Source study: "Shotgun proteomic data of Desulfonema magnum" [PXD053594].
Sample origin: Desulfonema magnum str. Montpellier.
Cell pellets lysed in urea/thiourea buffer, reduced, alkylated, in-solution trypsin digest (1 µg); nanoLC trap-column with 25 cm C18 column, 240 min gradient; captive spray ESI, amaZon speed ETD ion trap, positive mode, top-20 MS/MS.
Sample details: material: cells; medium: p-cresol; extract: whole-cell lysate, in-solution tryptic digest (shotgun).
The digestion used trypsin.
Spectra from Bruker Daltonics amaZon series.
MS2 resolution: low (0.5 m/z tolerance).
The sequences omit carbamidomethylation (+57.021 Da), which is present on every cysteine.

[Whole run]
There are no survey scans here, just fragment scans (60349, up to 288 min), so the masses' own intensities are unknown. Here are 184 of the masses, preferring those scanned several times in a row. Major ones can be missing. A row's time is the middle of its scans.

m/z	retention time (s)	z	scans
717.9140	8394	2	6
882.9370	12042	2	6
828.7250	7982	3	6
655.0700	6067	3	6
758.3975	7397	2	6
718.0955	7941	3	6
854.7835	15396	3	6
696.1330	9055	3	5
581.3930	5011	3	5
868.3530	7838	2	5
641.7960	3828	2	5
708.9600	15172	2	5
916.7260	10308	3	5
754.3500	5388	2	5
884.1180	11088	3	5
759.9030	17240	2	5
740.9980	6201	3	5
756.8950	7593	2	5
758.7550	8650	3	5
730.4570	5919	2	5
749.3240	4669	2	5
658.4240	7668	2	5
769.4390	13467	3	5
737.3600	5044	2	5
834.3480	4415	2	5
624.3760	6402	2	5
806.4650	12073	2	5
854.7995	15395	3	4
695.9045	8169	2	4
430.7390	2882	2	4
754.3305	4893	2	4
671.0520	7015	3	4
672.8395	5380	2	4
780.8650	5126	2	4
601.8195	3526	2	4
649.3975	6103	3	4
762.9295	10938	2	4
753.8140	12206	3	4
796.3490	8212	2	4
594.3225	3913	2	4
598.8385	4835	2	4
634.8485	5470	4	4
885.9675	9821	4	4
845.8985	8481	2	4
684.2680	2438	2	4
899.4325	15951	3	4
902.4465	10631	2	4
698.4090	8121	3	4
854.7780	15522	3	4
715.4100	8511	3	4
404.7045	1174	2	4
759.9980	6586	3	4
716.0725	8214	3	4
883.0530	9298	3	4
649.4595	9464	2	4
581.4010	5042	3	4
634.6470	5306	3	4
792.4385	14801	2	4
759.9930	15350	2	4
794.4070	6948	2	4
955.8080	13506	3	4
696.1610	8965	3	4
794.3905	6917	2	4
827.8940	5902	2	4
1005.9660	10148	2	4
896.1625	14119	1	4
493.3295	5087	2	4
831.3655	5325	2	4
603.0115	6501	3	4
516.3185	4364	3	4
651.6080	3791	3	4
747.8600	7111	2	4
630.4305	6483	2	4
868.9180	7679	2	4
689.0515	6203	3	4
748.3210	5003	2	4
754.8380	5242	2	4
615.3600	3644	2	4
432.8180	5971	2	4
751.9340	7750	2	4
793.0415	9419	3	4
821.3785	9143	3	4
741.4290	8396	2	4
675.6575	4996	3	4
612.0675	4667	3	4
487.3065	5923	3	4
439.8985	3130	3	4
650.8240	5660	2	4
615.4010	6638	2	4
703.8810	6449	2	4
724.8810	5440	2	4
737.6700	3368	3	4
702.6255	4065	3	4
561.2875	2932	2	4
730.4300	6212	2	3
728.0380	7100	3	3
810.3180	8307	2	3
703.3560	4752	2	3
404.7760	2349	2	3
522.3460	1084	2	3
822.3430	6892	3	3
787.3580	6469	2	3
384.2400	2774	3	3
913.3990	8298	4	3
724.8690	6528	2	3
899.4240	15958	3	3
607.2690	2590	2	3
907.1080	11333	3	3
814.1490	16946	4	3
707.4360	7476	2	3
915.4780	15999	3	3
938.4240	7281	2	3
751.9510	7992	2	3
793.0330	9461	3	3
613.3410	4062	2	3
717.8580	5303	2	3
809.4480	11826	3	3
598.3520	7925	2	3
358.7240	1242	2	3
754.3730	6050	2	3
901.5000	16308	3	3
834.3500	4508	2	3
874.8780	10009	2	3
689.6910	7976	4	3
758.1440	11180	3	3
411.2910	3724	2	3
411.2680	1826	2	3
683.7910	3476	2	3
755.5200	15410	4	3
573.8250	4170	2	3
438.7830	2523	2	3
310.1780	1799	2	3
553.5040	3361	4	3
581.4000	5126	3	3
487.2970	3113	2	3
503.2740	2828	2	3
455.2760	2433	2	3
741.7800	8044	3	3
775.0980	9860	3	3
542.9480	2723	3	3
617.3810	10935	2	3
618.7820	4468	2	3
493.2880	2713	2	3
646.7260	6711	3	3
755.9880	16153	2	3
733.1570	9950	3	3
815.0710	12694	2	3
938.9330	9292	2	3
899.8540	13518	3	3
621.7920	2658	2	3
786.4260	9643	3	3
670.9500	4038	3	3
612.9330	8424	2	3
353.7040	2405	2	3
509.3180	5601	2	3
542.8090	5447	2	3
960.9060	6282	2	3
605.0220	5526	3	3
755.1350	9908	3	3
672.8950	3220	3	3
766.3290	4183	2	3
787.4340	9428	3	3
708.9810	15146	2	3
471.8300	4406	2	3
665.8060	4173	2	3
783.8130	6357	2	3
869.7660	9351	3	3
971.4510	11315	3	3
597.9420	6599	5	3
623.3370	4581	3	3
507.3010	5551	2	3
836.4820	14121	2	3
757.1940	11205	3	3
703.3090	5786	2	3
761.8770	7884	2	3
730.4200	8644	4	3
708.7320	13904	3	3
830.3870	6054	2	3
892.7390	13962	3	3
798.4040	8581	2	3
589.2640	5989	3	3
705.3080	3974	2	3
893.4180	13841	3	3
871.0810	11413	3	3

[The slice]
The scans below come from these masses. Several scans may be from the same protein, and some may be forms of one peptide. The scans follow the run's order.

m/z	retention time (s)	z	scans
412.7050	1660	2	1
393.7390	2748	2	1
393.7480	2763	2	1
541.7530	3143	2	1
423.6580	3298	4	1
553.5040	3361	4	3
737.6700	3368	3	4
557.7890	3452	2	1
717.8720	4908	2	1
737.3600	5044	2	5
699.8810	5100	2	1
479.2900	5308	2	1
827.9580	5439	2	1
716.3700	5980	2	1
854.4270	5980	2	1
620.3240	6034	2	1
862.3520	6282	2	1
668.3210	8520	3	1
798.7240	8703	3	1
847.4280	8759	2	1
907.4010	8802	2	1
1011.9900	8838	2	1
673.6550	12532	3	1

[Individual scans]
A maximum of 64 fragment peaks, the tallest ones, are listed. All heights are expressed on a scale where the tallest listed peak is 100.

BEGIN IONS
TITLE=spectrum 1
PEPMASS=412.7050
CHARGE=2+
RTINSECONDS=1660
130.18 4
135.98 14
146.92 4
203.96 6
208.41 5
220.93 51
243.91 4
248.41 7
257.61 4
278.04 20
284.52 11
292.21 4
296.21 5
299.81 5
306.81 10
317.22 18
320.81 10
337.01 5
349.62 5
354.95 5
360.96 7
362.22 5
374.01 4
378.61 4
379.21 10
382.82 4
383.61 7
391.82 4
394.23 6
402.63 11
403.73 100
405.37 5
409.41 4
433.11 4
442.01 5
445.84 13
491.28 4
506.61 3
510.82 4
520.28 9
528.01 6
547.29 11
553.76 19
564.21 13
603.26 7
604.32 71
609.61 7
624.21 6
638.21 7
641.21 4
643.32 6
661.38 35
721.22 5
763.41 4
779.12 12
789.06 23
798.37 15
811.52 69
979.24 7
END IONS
Match: YGGTEIGK - 99%
Ions assigned:
- 146.92: y1 +K
- 317.22: y3 +IG
- 547.29: y5 +TE
- 604.32: y6 +G
- 661.38: y7 +G
- 220.93: b2 +YG
- 278.04: b3 +G
- 379.21: b4 +T
- 643.32: y7-H2O
- 603.26: b6-H2O
- 403.73: prec-H2O++

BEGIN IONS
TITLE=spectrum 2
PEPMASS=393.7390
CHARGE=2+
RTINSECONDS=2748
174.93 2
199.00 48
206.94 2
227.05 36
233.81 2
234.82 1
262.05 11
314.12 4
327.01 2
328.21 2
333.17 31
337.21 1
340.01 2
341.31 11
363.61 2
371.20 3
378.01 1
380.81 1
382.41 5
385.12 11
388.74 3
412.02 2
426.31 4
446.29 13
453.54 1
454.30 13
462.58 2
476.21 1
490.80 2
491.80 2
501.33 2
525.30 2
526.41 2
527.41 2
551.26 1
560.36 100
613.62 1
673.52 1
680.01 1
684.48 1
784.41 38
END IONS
Match: IINIASR - 99%
Ions assigned:
- 262.05: y2 +SR
- 333.17: y3 +A
- 446.29: y4 +I
- 560.36: y5 +N
- 227.05: b2 +II
- 341.31: b3 +N
- 454.30: b4 +I
- 525.30: b5 +A
- 199.00: a2
- 426.31: a4

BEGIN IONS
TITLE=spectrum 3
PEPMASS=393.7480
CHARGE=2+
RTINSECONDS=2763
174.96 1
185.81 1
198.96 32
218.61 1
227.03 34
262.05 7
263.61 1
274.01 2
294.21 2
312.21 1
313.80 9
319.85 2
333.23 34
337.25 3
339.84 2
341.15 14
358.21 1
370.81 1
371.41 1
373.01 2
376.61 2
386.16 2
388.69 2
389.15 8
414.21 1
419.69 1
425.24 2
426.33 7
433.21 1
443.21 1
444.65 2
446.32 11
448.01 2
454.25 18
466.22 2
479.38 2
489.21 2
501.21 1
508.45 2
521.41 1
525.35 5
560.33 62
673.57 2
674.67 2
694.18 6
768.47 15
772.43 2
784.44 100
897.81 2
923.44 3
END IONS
Same precursor as scan 2 and at about the same time. The peaks in common include that scan's b2, b3, b4, b5, y2, y3, y4 and y5.
Match: IINIASR - 99%
Ions assigned:
- 262.05: y2 +SR
- 333.23: y3 +A
- 446.32: y4 +I
- 560.33: y5 +N
- 673.57: y6 +I
- 337.25: y6++
- 227.03: b2 +II
- 341.15: b3 +N
- 454.25: b4 +I
- 525.35: b5 +A
- 198.96: a2
- 426.33: a4

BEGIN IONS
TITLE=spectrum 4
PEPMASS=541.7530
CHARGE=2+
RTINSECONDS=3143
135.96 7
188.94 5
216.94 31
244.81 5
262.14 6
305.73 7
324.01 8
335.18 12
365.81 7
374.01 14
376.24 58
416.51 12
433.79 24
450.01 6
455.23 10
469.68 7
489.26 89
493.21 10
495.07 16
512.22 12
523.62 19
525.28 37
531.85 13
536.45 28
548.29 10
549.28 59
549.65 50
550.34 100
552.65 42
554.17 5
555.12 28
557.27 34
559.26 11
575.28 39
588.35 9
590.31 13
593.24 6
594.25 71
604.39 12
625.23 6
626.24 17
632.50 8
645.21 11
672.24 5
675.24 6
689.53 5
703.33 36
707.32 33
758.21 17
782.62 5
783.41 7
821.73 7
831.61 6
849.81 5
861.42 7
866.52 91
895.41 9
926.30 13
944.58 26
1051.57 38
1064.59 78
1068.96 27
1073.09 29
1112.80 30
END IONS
Match: SEYDVINSR - 99%
Ions assigned:
- 262.14: y2 +SR
- 376.24: y3 +N
- 489.26: y4 +I
- 588.35: y5 +V
- 703.33: y6 +D
- 866.52: y7 +Y
- 433.79: y7++
- 216.94: b2 +SE
- 495.07: b4 +YD
- 594.25: b5 +V
- 707.32: b6 +I
- 188.94: a2
- 135.96: immonium Y

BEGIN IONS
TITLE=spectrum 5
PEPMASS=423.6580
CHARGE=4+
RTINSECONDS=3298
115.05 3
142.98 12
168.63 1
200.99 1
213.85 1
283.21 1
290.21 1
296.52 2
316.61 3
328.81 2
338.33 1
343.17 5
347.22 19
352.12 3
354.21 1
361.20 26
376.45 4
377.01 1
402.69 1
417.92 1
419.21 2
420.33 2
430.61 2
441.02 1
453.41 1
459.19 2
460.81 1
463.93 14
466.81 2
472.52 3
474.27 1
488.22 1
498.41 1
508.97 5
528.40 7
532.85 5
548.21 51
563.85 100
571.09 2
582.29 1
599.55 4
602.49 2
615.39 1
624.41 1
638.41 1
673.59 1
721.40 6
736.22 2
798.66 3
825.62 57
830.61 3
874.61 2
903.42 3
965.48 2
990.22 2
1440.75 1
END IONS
Match: unknown

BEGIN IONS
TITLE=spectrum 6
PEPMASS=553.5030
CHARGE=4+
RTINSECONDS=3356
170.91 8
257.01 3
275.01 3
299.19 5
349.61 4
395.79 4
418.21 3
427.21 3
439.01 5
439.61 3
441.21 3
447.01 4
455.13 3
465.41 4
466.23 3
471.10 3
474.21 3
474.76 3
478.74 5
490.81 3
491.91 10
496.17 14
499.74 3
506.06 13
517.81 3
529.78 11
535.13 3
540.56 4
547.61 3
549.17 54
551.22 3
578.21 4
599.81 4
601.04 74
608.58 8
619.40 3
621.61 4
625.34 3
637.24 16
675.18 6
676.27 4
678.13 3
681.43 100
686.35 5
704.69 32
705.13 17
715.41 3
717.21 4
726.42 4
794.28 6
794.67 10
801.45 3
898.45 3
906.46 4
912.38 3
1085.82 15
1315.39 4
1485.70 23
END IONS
Match: VAMSHVTGGGLSGTEHAACTMH - 99%
Ions assigned:
- 478.74: y8++
- 601.04: y11++ +SGT
- 439.01: y12+++ +L
- 1485.70: y15 +GGG
- 496.17: y15+++
- 637.24: y19+++
- 681.43: y20+++ +M
- 704.69: y21+++ +A
- 170.91: b2 +VA
- 625.34: b6
- 726.42: b7 +T
- 506.06: b11++
- 608.58: y18+++ or b19+++

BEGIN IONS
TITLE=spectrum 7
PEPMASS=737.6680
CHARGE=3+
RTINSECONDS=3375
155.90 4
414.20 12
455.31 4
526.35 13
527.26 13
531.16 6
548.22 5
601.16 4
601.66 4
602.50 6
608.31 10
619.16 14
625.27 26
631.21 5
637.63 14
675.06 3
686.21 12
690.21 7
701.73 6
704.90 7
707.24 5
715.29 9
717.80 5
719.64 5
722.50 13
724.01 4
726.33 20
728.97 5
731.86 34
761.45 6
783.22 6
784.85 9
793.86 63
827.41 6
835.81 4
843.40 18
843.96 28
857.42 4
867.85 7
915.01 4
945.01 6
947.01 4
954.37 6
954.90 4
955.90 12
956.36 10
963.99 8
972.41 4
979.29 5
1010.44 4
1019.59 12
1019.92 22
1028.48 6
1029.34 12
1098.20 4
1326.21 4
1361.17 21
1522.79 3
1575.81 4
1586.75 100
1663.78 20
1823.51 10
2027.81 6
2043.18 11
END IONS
The same neutral mass as scan 6, in a different charge state and at about the same time. Shared peaks include that scan's b6, b7, y19+++ and y21+++.
Match: VAMSHVTGGGLSGTEHAACTMH - 99%
Ions assigned:
- 155.90: y1 +H
- 548.22: y4 +CTM
- 619.16: y5 +A
- 690.21: y6 +A
- 827.41: y7 +H
- 414.20: y7++
- 956.36: y8 +E
- 715.29: y14++
- 1586.75: y16 +TG
- 793.86: y16++
- 843.40: y17++ +V
- 955.90: y19++ +SH
- 637.63: y19+++
- 704.90: y21+++ +AM
- 526.35: b5
- 625.27: b6 +V
- 726.33: b7 +T
- 783.22: b8 +G
- 1010.44: b11 +GGL
- 761.45: b16++
- 1663.78: b18 +AA
- 1028.48: b21++ +CTM
- 784.85: y16-H2O++
- 1019.59: b21-H2O++
- 686.21: y13++ or b21+++
- 731.86: prec-H2O+++

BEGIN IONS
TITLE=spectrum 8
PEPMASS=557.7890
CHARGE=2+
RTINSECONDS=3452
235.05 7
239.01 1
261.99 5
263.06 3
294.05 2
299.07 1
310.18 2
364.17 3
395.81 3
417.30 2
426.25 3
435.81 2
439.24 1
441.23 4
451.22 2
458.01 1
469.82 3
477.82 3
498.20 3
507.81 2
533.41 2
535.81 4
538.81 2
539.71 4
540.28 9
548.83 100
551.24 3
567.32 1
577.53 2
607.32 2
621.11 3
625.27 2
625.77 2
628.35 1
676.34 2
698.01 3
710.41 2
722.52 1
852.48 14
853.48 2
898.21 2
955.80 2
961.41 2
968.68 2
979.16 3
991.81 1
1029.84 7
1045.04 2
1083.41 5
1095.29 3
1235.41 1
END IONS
Match: VYTAIQEYK - 98%
Ions assigned:
- 310.18: y2 +YK
- 439.24: y3 +E
- 852.48: y7
- 364.17: b3 +VYT
- 676.34: b6 +AIQ
- 417.30: b4-H2O
- 235.05: a2
- 548.83: prec-H2O++
- 853.48: y7 M+1

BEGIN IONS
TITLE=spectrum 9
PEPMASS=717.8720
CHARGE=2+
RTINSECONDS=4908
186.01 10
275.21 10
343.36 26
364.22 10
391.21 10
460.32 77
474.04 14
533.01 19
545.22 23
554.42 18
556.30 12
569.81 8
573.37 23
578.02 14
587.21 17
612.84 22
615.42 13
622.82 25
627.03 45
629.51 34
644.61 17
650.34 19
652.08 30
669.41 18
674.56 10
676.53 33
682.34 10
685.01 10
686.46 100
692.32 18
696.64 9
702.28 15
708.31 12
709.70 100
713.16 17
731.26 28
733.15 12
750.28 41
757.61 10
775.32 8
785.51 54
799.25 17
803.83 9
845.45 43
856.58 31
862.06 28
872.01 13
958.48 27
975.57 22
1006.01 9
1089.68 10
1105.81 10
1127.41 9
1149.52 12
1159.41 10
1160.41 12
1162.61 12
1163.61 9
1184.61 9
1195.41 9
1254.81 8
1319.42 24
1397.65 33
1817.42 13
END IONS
Match: FDDNSAVLINAQK - 99%
Ions assigned:
- 275.21: y2 +QK
- 460.32: y4 +NA
- 573.37: y5 +I
- 686.46: y6 +L
- 785.51: y7 +V
- 856.58: y8 +A
- 644.61: y12++
- 650.34: b6
- 975.57: b9 +VLI
- 1089.68: b10 +N
- 556.30: y5-NH3
- 669.41: y6-NH3
- 578.02: y11-H2O++
- 731.26: b7-H2O
- 845.45: b8-NH3
- 958.48: b9-NH3
- 709.70: prec-NH3++

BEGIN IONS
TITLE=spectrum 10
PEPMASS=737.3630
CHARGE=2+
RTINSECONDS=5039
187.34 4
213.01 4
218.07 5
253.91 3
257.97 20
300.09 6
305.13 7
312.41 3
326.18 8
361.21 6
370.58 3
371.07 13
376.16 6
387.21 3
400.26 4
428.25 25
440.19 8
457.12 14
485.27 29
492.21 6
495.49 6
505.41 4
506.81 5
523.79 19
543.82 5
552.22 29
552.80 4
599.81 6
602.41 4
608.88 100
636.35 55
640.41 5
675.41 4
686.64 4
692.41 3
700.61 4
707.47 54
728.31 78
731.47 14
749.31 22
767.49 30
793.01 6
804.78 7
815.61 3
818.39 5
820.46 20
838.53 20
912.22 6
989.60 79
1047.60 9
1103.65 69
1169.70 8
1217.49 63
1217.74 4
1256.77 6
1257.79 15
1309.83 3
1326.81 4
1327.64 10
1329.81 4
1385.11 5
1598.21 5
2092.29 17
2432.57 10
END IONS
Match: AWLGGPGQAPYASAK - 99%
Ions assigned:
- 218.07: y2 +AK
- 305.13: y3 +S
- 376.16: y4 +A
- 636.35: y6 +PY
- 707.47: y7 +A
- 989.60: y10 +PGQ
- 495.49: y10++
- 523.79: y11++ +G
- 1103.65: y12 +G
- 552.22: y12++
- 608.88: y13++ +L
- 257.97: b2 +AW
- 371.07: b3 +L
- 428.25: b4 +G
- 485.27: b5 +G
- 767.49: b8 +PGQ
- 838.53: b9 +A
- 1169.70: b12 +PYA
- 1256.77: b13 +S
- 1327.64: b14 +A
- 818.39: y8-NH3
- 599.81: y13-H2O++
- 749.31: b8-H2O
- 820.46: b9-H2O
- 1309.83: b14-H2O
- 400.26: a4
- 457.12: a5
- 728.31: prec-H2O++

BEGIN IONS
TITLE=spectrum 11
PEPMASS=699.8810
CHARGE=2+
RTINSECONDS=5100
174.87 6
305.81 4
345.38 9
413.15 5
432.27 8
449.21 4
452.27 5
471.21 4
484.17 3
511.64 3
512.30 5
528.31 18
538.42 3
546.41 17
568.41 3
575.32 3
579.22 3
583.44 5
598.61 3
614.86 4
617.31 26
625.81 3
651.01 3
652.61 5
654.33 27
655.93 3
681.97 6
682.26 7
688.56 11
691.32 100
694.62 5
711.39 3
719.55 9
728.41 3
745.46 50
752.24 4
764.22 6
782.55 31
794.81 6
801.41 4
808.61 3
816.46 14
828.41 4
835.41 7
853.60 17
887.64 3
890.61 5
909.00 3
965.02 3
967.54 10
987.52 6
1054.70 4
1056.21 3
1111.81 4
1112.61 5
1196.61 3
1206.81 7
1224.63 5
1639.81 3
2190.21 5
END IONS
Match: VALEVAAGAANSGLR - 99%
Ions assigned:
- 345.38: y3 +GLR
- 432.27: y4 +S
- 546.41: y5 +N
- 617.31: y6 +A
- 688.56: y7 +A
- 745.46: y8 +G
- 816.46: y9 +A
- 887.64: y10 +A
- 614.86: y13++ +LEV
- 413.15: b4
- 512.30: b5 +V
- 583.44: b6 +A
- 654.33: b7 +A
- 711.39: b8 +G
- 782.55: b9 +A
- 853.60: b10 +A
- 967.54: b11 +N
- 1054.70: b12 +S
- 1111.81: b13 +G
- 1224.63: b14 +L
- 528.31: y5-H2O
- 728.41: y8-NH3
- 835.41: b10-H2O
- 1206.81: b14-H2O
- 1196.61: a14
- 691.32: prec-H2O++

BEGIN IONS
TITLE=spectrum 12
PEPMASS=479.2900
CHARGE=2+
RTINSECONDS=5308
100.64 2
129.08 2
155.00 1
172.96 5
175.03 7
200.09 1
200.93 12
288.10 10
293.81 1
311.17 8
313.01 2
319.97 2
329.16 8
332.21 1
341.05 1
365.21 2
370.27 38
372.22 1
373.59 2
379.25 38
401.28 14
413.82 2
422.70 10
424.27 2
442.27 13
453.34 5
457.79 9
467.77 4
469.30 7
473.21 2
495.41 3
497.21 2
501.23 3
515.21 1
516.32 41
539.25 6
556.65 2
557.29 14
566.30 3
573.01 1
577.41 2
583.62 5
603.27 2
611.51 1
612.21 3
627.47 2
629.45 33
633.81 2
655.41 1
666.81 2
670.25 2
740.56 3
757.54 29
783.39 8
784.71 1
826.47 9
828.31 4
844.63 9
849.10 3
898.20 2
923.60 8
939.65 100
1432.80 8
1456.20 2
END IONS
Match: ISQLDILR - 99%
Ions assigned:
- 175.03: y1 +R
- 288.10: y2 +L
- 401.28: y3 +I
- 516.32: y4 +D
- 629.45: y5 +L
- 757.54: y6 +Q
- 379.25: y6++
- 844.63: y7 +S
- 422.70: y7++
- 200.93: b2 +IS
- 329.16: b3 +Q
- 442.27: b4 +L
- 557.29: b5 +D
- 670.25: b6 +I
- 783.39: b7 +L
- 740.56: y6-NH3
- 370.27: y6-H2O++
- 826.47: y7-H2O
- 311.17: b3-H2O
- 539.25: b5-H2O
- 172.96: a2

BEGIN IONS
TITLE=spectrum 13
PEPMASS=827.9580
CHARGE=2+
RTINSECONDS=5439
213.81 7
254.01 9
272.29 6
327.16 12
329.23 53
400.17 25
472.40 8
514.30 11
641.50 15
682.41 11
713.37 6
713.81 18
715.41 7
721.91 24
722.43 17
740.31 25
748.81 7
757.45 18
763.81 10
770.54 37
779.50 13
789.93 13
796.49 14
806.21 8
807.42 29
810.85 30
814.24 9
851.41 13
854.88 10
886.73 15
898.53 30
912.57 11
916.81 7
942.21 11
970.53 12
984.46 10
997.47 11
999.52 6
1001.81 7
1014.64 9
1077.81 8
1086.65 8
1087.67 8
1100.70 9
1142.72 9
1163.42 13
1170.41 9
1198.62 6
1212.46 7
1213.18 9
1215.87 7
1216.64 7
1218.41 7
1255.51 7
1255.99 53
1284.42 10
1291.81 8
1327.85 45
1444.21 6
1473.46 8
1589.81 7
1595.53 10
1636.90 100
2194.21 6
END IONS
Match: IVNIDTSAAEKLPGVK - 99%
Ions assigned:
- 400.17: y4
- 641.50: y6 +KL
- 770.54: y7 +E
- 912.57: y9 +AA
- 999.52: y10 +S
- 1100.70: y11 +T
- 1215.87: y12 +D
- 721.91: y14++ +NI
- 327.16: b3 +IVN
- 814.24: b8
- 1014.64: b10 +AE
- 1142.72: b11 +K
- 1255.99: b12 +L
- 1198.62: y12-NH3
- 796.49: b8-H2O
- 997.47: b10-NH3
- 715.41: a7

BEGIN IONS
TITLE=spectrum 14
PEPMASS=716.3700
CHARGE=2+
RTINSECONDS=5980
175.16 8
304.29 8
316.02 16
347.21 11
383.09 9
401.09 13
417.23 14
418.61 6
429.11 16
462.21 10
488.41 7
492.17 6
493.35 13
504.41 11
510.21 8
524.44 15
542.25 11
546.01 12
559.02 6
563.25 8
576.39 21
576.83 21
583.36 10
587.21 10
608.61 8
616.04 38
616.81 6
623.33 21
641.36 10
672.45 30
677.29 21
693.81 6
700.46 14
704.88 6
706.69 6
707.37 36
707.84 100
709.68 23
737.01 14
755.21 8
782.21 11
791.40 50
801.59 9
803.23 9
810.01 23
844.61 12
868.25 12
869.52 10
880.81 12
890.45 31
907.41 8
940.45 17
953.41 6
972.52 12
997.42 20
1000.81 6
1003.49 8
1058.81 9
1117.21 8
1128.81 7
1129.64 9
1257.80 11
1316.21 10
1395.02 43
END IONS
Match: SIDILVNNAGMER - 99%
Ions assigned:
- 175.16: y1 +R
- 304.29: y2 +E
- 492.17: y4 +GM
- 563.25: y5 +A
- 677.29: y6 +N
- 791.40: y7 +N
- 890.45: y8 +V
- 1003.49: y9 +L
- 559.02: y10++ +I
- 616.04: y11++ +D
- 316.02: b3 +SID
- 429.11: b4 +I
- 542.25: b5 +L
- 641.36: b6 +V
- 755.21: b7 +N
- 869.52: b8 +N
- 940.45: b9 +A
- 997.42: b10 +G
- 1257.80: b12 +ME
- 417.23: y3-H2O
- 493.35: y9-H2O++
- 524.44: b5-H2O
- 623.33: b6-H2O
- 401.09: a4
- 707.37: prec-H2O++

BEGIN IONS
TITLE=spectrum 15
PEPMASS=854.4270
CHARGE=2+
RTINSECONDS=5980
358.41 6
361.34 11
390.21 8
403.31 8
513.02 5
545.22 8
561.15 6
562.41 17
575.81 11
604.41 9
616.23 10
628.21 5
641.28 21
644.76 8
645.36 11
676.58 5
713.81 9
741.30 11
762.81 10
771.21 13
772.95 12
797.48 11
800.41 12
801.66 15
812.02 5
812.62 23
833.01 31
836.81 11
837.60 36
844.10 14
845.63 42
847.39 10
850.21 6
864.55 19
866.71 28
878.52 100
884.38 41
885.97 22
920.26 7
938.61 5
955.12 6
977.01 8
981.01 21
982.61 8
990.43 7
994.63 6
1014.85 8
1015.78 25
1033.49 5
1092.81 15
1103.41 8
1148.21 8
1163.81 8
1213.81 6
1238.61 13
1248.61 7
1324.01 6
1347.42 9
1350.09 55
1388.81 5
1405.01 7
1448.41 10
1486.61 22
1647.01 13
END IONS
Match: LLGTCAGCSISQVTLK - 99%
Ions assigned:
- 361.34: y3 +TLK
- 1092.81: y10
- 1163.81: y11 +A
- 741.30: y14++ +GTC
- 545.22: b5
- 616.23: b6 +A
- 920.26: b9 +GCS
- 1033.49: b10 +I
- 1248.61: b12 +SQ
- 645.36: a7
- 845.63: prec-H2O++

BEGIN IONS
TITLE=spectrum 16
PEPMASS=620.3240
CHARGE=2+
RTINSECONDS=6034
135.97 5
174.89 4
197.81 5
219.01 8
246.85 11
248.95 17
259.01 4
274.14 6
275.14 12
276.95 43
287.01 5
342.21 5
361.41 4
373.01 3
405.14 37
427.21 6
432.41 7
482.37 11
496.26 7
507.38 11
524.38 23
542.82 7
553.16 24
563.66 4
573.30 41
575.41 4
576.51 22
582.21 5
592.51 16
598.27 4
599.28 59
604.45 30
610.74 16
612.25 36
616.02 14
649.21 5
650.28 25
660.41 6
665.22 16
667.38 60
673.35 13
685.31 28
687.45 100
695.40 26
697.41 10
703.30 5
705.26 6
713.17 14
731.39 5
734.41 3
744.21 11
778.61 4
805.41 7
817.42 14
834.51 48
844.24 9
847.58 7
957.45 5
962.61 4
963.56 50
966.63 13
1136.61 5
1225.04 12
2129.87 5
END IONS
Match: LYEFNPAMVR - 98%
Ions assigned:
- 274.14: y2 +VR
- 405.14: y3 +M
- 573.30: y5 +PA
- 687.45: y6 +N
- 834.51: y7 +F
- 963.56: y8 +E
- 482.37: y8++
- 276.95: b2 +LY
- 553.16: b4 +EF
- 667.38: b5 +N
- 966.63: b8 +PAM
- 259.01: b2-H2O
- 649.21: b5-H2O
- 650.28: b5-NH3
- 817.42: b7-H2O or y7-NH3
- 612.25: prec-NH3++
- 135.97: immonium Y

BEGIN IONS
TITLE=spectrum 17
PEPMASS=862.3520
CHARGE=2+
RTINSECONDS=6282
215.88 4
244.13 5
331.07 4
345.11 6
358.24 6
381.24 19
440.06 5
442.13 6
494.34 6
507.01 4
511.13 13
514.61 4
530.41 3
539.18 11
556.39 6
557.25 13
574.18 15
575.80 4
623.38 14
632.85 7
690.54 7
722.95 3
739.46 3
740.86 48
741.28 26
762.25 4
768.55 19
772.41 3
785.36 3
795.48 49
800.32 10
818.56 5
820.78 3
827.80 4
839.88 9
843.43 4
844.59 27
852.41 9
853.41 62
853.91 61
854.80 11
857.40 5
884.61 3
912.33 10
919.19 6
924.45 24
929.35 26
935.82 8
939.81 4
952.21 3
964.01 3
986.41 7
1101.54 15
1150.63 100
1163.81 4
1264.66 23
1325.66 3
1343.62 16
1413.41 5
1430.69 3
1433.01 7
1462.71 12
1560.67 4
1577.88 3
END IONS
Match: GWTDNPEEGDELSFK - 99%
Ions assigned:
- 381.24: y3 +SFK
- 494.34: y4 +L
- 623.38: y5 +E
- 795.48: y7 +GD
- 924.45: y8 +E
- 1150.63: y10 +PE
- 575.80: y10++
- 1264.66: y11 +N
- 632.85: y11++
- 690.54: y12++ +D
- 740.86: y13++ +T
- 244.13: b2 +GW
- 345.11: b3 +T
- 574.18: b5 +DN
- 800.32: b7 +PE
- 929.35: b8 +E
- 986.41: b9 +G
- 1101.54: b10 +D
- 1343.62: b12 +EL
- 1430.69: b13 +S
- 1462.71: y13-H2O
- 442.13: b4-H2O
- 556.39: b5-H2O
- 557.25: b5-NH3
- 912.33: b8-NH3
- 1325.66: b12-H2O
- 1560.67: b14-NH3
- 772.41: a7
- 853.41: prec-H2O++

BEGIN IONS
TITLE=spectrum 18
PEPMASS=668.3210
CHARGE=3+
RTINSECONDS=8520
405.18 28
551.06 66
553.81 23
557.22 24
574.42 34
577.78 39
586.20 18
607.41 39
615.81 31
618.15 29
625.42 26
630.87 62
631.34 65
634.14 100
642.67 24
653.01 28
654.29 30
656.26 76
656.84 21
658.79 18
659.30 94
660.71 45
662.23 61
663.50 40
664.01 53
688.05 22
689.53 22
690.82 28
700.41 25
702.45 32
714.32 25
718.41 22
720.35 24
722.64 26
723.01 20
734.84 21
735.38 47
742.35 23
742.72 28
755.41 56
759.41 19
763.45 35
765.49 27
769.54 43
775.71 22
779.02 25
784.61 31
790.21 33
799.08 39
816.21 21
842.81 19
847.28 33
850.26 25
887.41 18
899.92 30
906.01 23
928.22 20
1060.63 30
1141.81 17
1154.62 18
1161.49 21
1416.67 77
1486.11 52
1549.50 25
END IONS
Match: AYMGYGVNLNALCGLTER as its M+1 isotope - 90%
Ions assigned:
- 405.18: y3 +TER
- 735.38: y6 +CGL
- 630.87: y11++
- 1416.67: y13 +GV
- 586.20: b5
- 742.35: b7 +GV
- 1154.62: b11
- 577.78: b11++
- 634.14: b12++ +L
- 742.72: b14++ +CG
- 850.26: b16++ +LT
- 557.22: y5-H2O
- 718.41: y6-NH3
- 625.42: b12-H2O++ or b6-H2O
- 714.32: b13++ or a7
- 662.23: prec-H2O+++

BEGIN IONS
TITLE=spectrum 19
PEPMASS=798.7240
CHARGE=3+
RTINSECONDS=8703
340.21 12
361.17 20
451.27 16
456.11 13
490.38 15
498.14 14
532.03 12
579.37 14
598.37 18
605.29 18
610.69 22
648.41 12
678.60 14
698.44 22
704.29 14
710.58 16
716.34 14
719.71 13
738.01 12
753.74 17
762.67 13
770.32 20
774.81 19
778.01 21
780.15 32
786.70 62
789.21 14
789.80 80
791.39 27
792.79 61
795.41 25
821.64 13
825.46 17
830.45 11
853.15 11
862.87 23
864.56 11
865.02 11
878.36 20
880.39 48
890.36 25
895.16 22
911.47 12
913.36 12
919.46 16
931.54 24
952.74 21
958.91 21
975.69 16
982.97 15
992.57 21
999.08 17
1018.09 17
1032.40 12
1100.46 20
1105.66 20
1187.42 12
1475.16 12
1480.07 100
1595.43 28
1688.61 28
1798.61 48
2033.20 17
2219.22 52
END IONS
Match: FDKPGETLVISTWQSVDEWR as its M+1 isotope - 99%
Ions assigned:
- 361.17: y2 +WR
- 490.38: y3 +E
- 605.29: y4 +D
- 704.29: y5 +V
- 791.39: y6 +S
- 919.46: y7 +Q
- 1105.66: y8 +W
- 753.74: y12++
- 1100.46: b10
- 738.01: b13++ +STW
- 895.16: b16++ +QSV
- 952.74: b17++ +D
- 2033.20: b18 +E
- 2219.22: b19 +W

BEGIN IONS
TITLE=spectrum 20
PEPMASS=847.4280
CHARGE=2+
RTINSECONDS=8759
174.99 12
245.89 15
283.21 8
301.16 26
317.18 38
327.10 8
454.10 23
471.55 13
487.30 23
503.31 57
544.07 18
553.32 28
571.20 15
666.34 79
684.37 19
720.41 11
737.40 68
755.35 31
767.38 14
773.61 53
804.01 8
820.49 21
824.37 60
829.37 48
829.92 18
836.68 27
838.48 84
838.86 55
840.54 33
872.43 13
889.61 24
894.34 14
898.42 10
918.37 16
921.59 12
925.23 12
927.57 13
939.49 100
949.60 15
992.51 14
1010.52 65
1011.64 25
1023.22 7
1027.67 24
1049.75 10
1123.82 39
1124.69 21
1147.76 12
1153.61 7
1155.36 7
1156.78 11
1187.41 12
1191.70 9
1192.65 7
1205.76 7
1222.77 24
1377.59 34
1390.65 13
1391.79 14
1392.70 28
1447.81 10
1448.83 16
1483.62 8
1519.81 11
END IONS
Match: EGIGDVLADGTYWAAR - 99%
Ions assigned:
- 174.99: y1 +R
- 317.18: y3 +AA
- 503.31: y4 +W
- 666.34: y5 +Y
- 767.38: y6 +T
- 824.37: y7 +G
- 939.49: y8 +D
- 1010.52: y9 +A
- 1123.82: y10 +L
- 1222.77: y11 +V
- 571.20: b6
- 684.37: b7 +L
- 755.35: b8 +A
- 927.57: b10 +DG
- 1191.70: b12 +TY
- 1377.59: b13 +W
- 1448.83: b14 +A
- 1519.81: b15 +A
- 992.51: y9-H2O
- 1205.76: y11-NH3
- 553.32: b6-H2O
- 737.40: b8-H2O
- 838.48: prec-H2O++
- 1011.64: y9 M+1
- 1124.69: y10 M+1
- 1192.65: b12 M+1

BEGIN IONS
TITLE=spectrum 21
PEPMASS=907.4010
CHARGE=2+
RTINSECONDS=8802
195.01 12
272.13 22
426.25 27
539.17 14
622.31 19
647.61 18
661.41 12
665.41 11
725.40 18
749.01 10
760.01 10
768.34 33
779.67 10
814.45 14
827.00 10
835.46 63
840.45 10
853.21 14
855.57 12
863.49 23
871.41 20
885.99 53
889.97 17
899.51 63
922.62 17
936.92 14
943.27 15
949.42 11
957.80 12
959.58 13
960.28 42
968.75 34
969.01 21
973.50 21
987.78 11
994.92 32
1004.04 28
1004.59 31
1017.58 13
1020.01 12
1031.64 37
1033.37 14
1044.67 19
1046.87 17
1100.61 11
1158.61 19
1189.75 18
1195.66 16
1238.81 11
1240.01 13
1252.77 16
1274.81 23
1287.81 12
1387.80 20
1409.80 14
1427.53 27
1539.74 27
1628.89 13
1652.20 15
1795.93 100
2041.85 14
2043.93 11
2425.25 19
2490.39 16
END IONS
Match: unassigned

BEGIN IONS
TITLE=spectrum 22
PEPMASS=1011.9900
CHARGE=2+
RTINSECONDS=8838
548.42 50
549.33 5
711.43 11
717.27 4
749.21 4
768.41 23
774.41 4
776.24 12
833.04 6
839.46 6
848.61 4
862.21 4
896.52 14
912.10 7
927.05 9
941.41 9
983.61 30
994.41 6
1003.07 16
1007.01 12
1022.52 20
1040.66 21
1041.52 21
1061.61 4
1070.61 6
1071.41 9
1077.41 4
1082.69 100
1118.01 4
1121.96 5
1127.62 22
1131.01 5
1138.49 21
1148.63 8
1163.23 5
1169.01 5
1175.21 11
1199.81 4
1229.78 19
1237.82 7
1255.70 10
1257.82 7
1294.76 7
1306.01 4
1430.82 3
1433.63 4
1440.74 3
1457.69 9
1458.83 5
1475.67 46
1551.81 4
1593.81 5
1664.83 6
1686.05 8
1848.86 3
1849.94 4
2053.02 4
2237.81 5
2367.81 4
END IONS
Match: GIGMACGFFVSGAGYPIYR - 99%
Ions assigned:
- 548.42: y4
- 711.43: y5 +Y
- 768.41: y6 +G
- 839.46: y7 +A
- 896.52: y8 +G
- 983.61: y9 +S
- 1082.69: y10 +V
- 1229.78: y11 +F
- 1433.63: y13 +GF
- 1593.81: y14 +C
- 1664.83: y15 +A
- 833.04: y15++
- 927.05: y17++ +GM
- 941.41: b9
- 1040.66: b10 +V
- 1127.62: b11 +S
- 1255.70: b13 +GA
- 1475.67: b15 +GY
- 1686.05: b17 +PI
- 1848.86: b18 +Y
- 776.24: b8-H2O
- 1022.52: b10-H2O
- 1237.82: b13-H2O
- 1294.76: b14-H2O
- 1457.69: b15-H2O
- 1003.07: prec-H2O++
- 549.33: y4 M+1
- 1458.83: b15-H2O M+1
- 1849.94: b18 M+1

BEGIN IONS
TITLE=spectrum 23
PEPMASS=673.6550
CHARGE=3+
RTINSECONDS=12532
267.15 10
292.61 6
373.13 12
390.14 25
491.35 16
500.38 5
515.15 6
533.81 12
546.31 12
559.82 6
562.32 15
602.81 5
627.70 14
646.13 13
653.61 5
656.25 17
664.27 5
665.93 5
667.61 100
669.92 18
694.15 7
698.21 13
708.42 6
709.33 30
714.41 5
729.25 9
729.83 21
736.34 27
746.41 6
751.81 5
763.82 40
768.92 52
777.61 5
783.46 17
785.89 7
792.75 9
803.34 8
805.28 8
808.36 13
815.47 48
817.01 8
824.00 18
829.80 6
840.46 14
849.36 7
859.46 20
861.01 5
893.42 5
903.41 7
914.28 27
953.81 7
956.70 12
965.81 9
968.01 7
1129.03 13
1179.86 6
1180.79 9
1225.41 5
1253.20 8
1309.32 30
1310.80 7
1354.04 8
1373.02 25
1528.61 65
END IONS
Match: LGMLDPLYYLMFATNEK - 99%
Ions assigned:
- 390.14: y3 +NEK
- 491.35: y4 +T
- 562.32: y5 +A
- 709.33: y6 +F
- 840.46: y7 +M
- 859.46: y14++
- 903.41: b8
- 533.81: b9++ +Y
- 1179.86: b10 +L
- 1310.80: b11 +M
- 656.25: b11++
- 729.83: b12++ +F
- 1528.61: b13 +A
- 815.47: b14++ +T
- 373.13: y3-NH3
- 667.61: prec-H2O+++

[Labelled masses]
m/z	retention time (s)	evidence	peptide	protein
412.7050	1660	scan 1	YGGTEIGK	Cadherin domain-containing protein, DUF4347 (A0A975BLU0)
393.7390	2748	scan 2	IINIASR	bhsD
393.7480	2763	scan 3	IINIASR	bhsD
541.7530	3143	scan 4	SEYDVINSR	hcrA
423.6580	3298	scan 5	unassigned	-
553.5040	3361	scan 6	VAMSHVTGGGLSGTEHAACTMH	bhsB
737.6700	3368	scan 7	VAMSHVTGGGLSGTEHAACTMH	bhsB
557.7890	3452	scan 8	VYTAIQEYK	hcrA
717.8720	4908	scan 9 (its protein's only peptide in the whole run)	FDDNSAVLINAQK	rplN (rests on one peptide)
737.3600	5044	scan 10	AWLGGPGQAPYASAK	bhsD
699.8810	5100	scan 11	VALEVAAGAANSGLR	iorA2
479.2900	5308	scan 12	ISQLDILR	CBS domain-containing protein (A0A975BH42)
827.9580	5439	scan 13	IVNIDTSAAEKLPGVK	hcrA
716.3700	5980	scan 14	SIDILVNNAGMER	bhsD
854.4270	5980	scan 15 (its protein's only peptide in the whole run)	LLGTCAGCSISQVTLK	nifU (rests on one peptide)
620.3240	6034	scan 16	LYEFNPAMVR	iorA2
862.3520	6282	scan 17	GWTDNPEEGDELSFK	hcrA
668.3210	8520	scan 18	AYMGYGVNLNALCGLTER as its M+1 isotope	bhsF
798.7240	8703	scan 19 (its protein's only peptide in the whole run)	FDKPGETLVISTWQSVDEWR as its M+1 isotope	ABM domain-containing protein (A0A975GNW4) (rests on one peptide)
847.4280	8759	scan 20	EGIGDVLADGTYWAAR	bamB
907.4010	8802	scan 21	unassigned	-
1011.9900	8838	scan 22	GIGMACGFFVSGAGYPIYR	hcrA
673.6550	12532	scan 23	LGMLDPLYYLMFATNEK	bamB

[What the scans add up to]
- Scans 2, 3, 10 and 14: 3 peptides of 2-[hydroxy(Phenyl)methyl]-succinyl-CoA DH, subunit D (bhsD, A0A975BW47). These scans cover residues 82-94 and 136-157 of its 248 residues.
- Scans 4, 8, 13, 17 and 22: 5 peptides of 4-hydroxybenzoyl-CoA reductase, alpha subunit (hcrA, A0A975BW57). These scans cover residues 2-10, 50-65, 431-449, 583-597 and 774-782 of its 786 residues.
- Scans 11 and 16: 2 peptides of Indolepyruvate oxidoreductase subunit IorA (iorA2, A0A975BQ53). These scans cover residues 67-81 and 331-340 of its 617 residues.
- Scans 20 and 23: 2 peptides of Tungsten-containing aldehyde:ferredoxin oxidoreductase (bamB, A0A975BT57). These scans cover residues 400-415 and 439-455 of its 656 residues.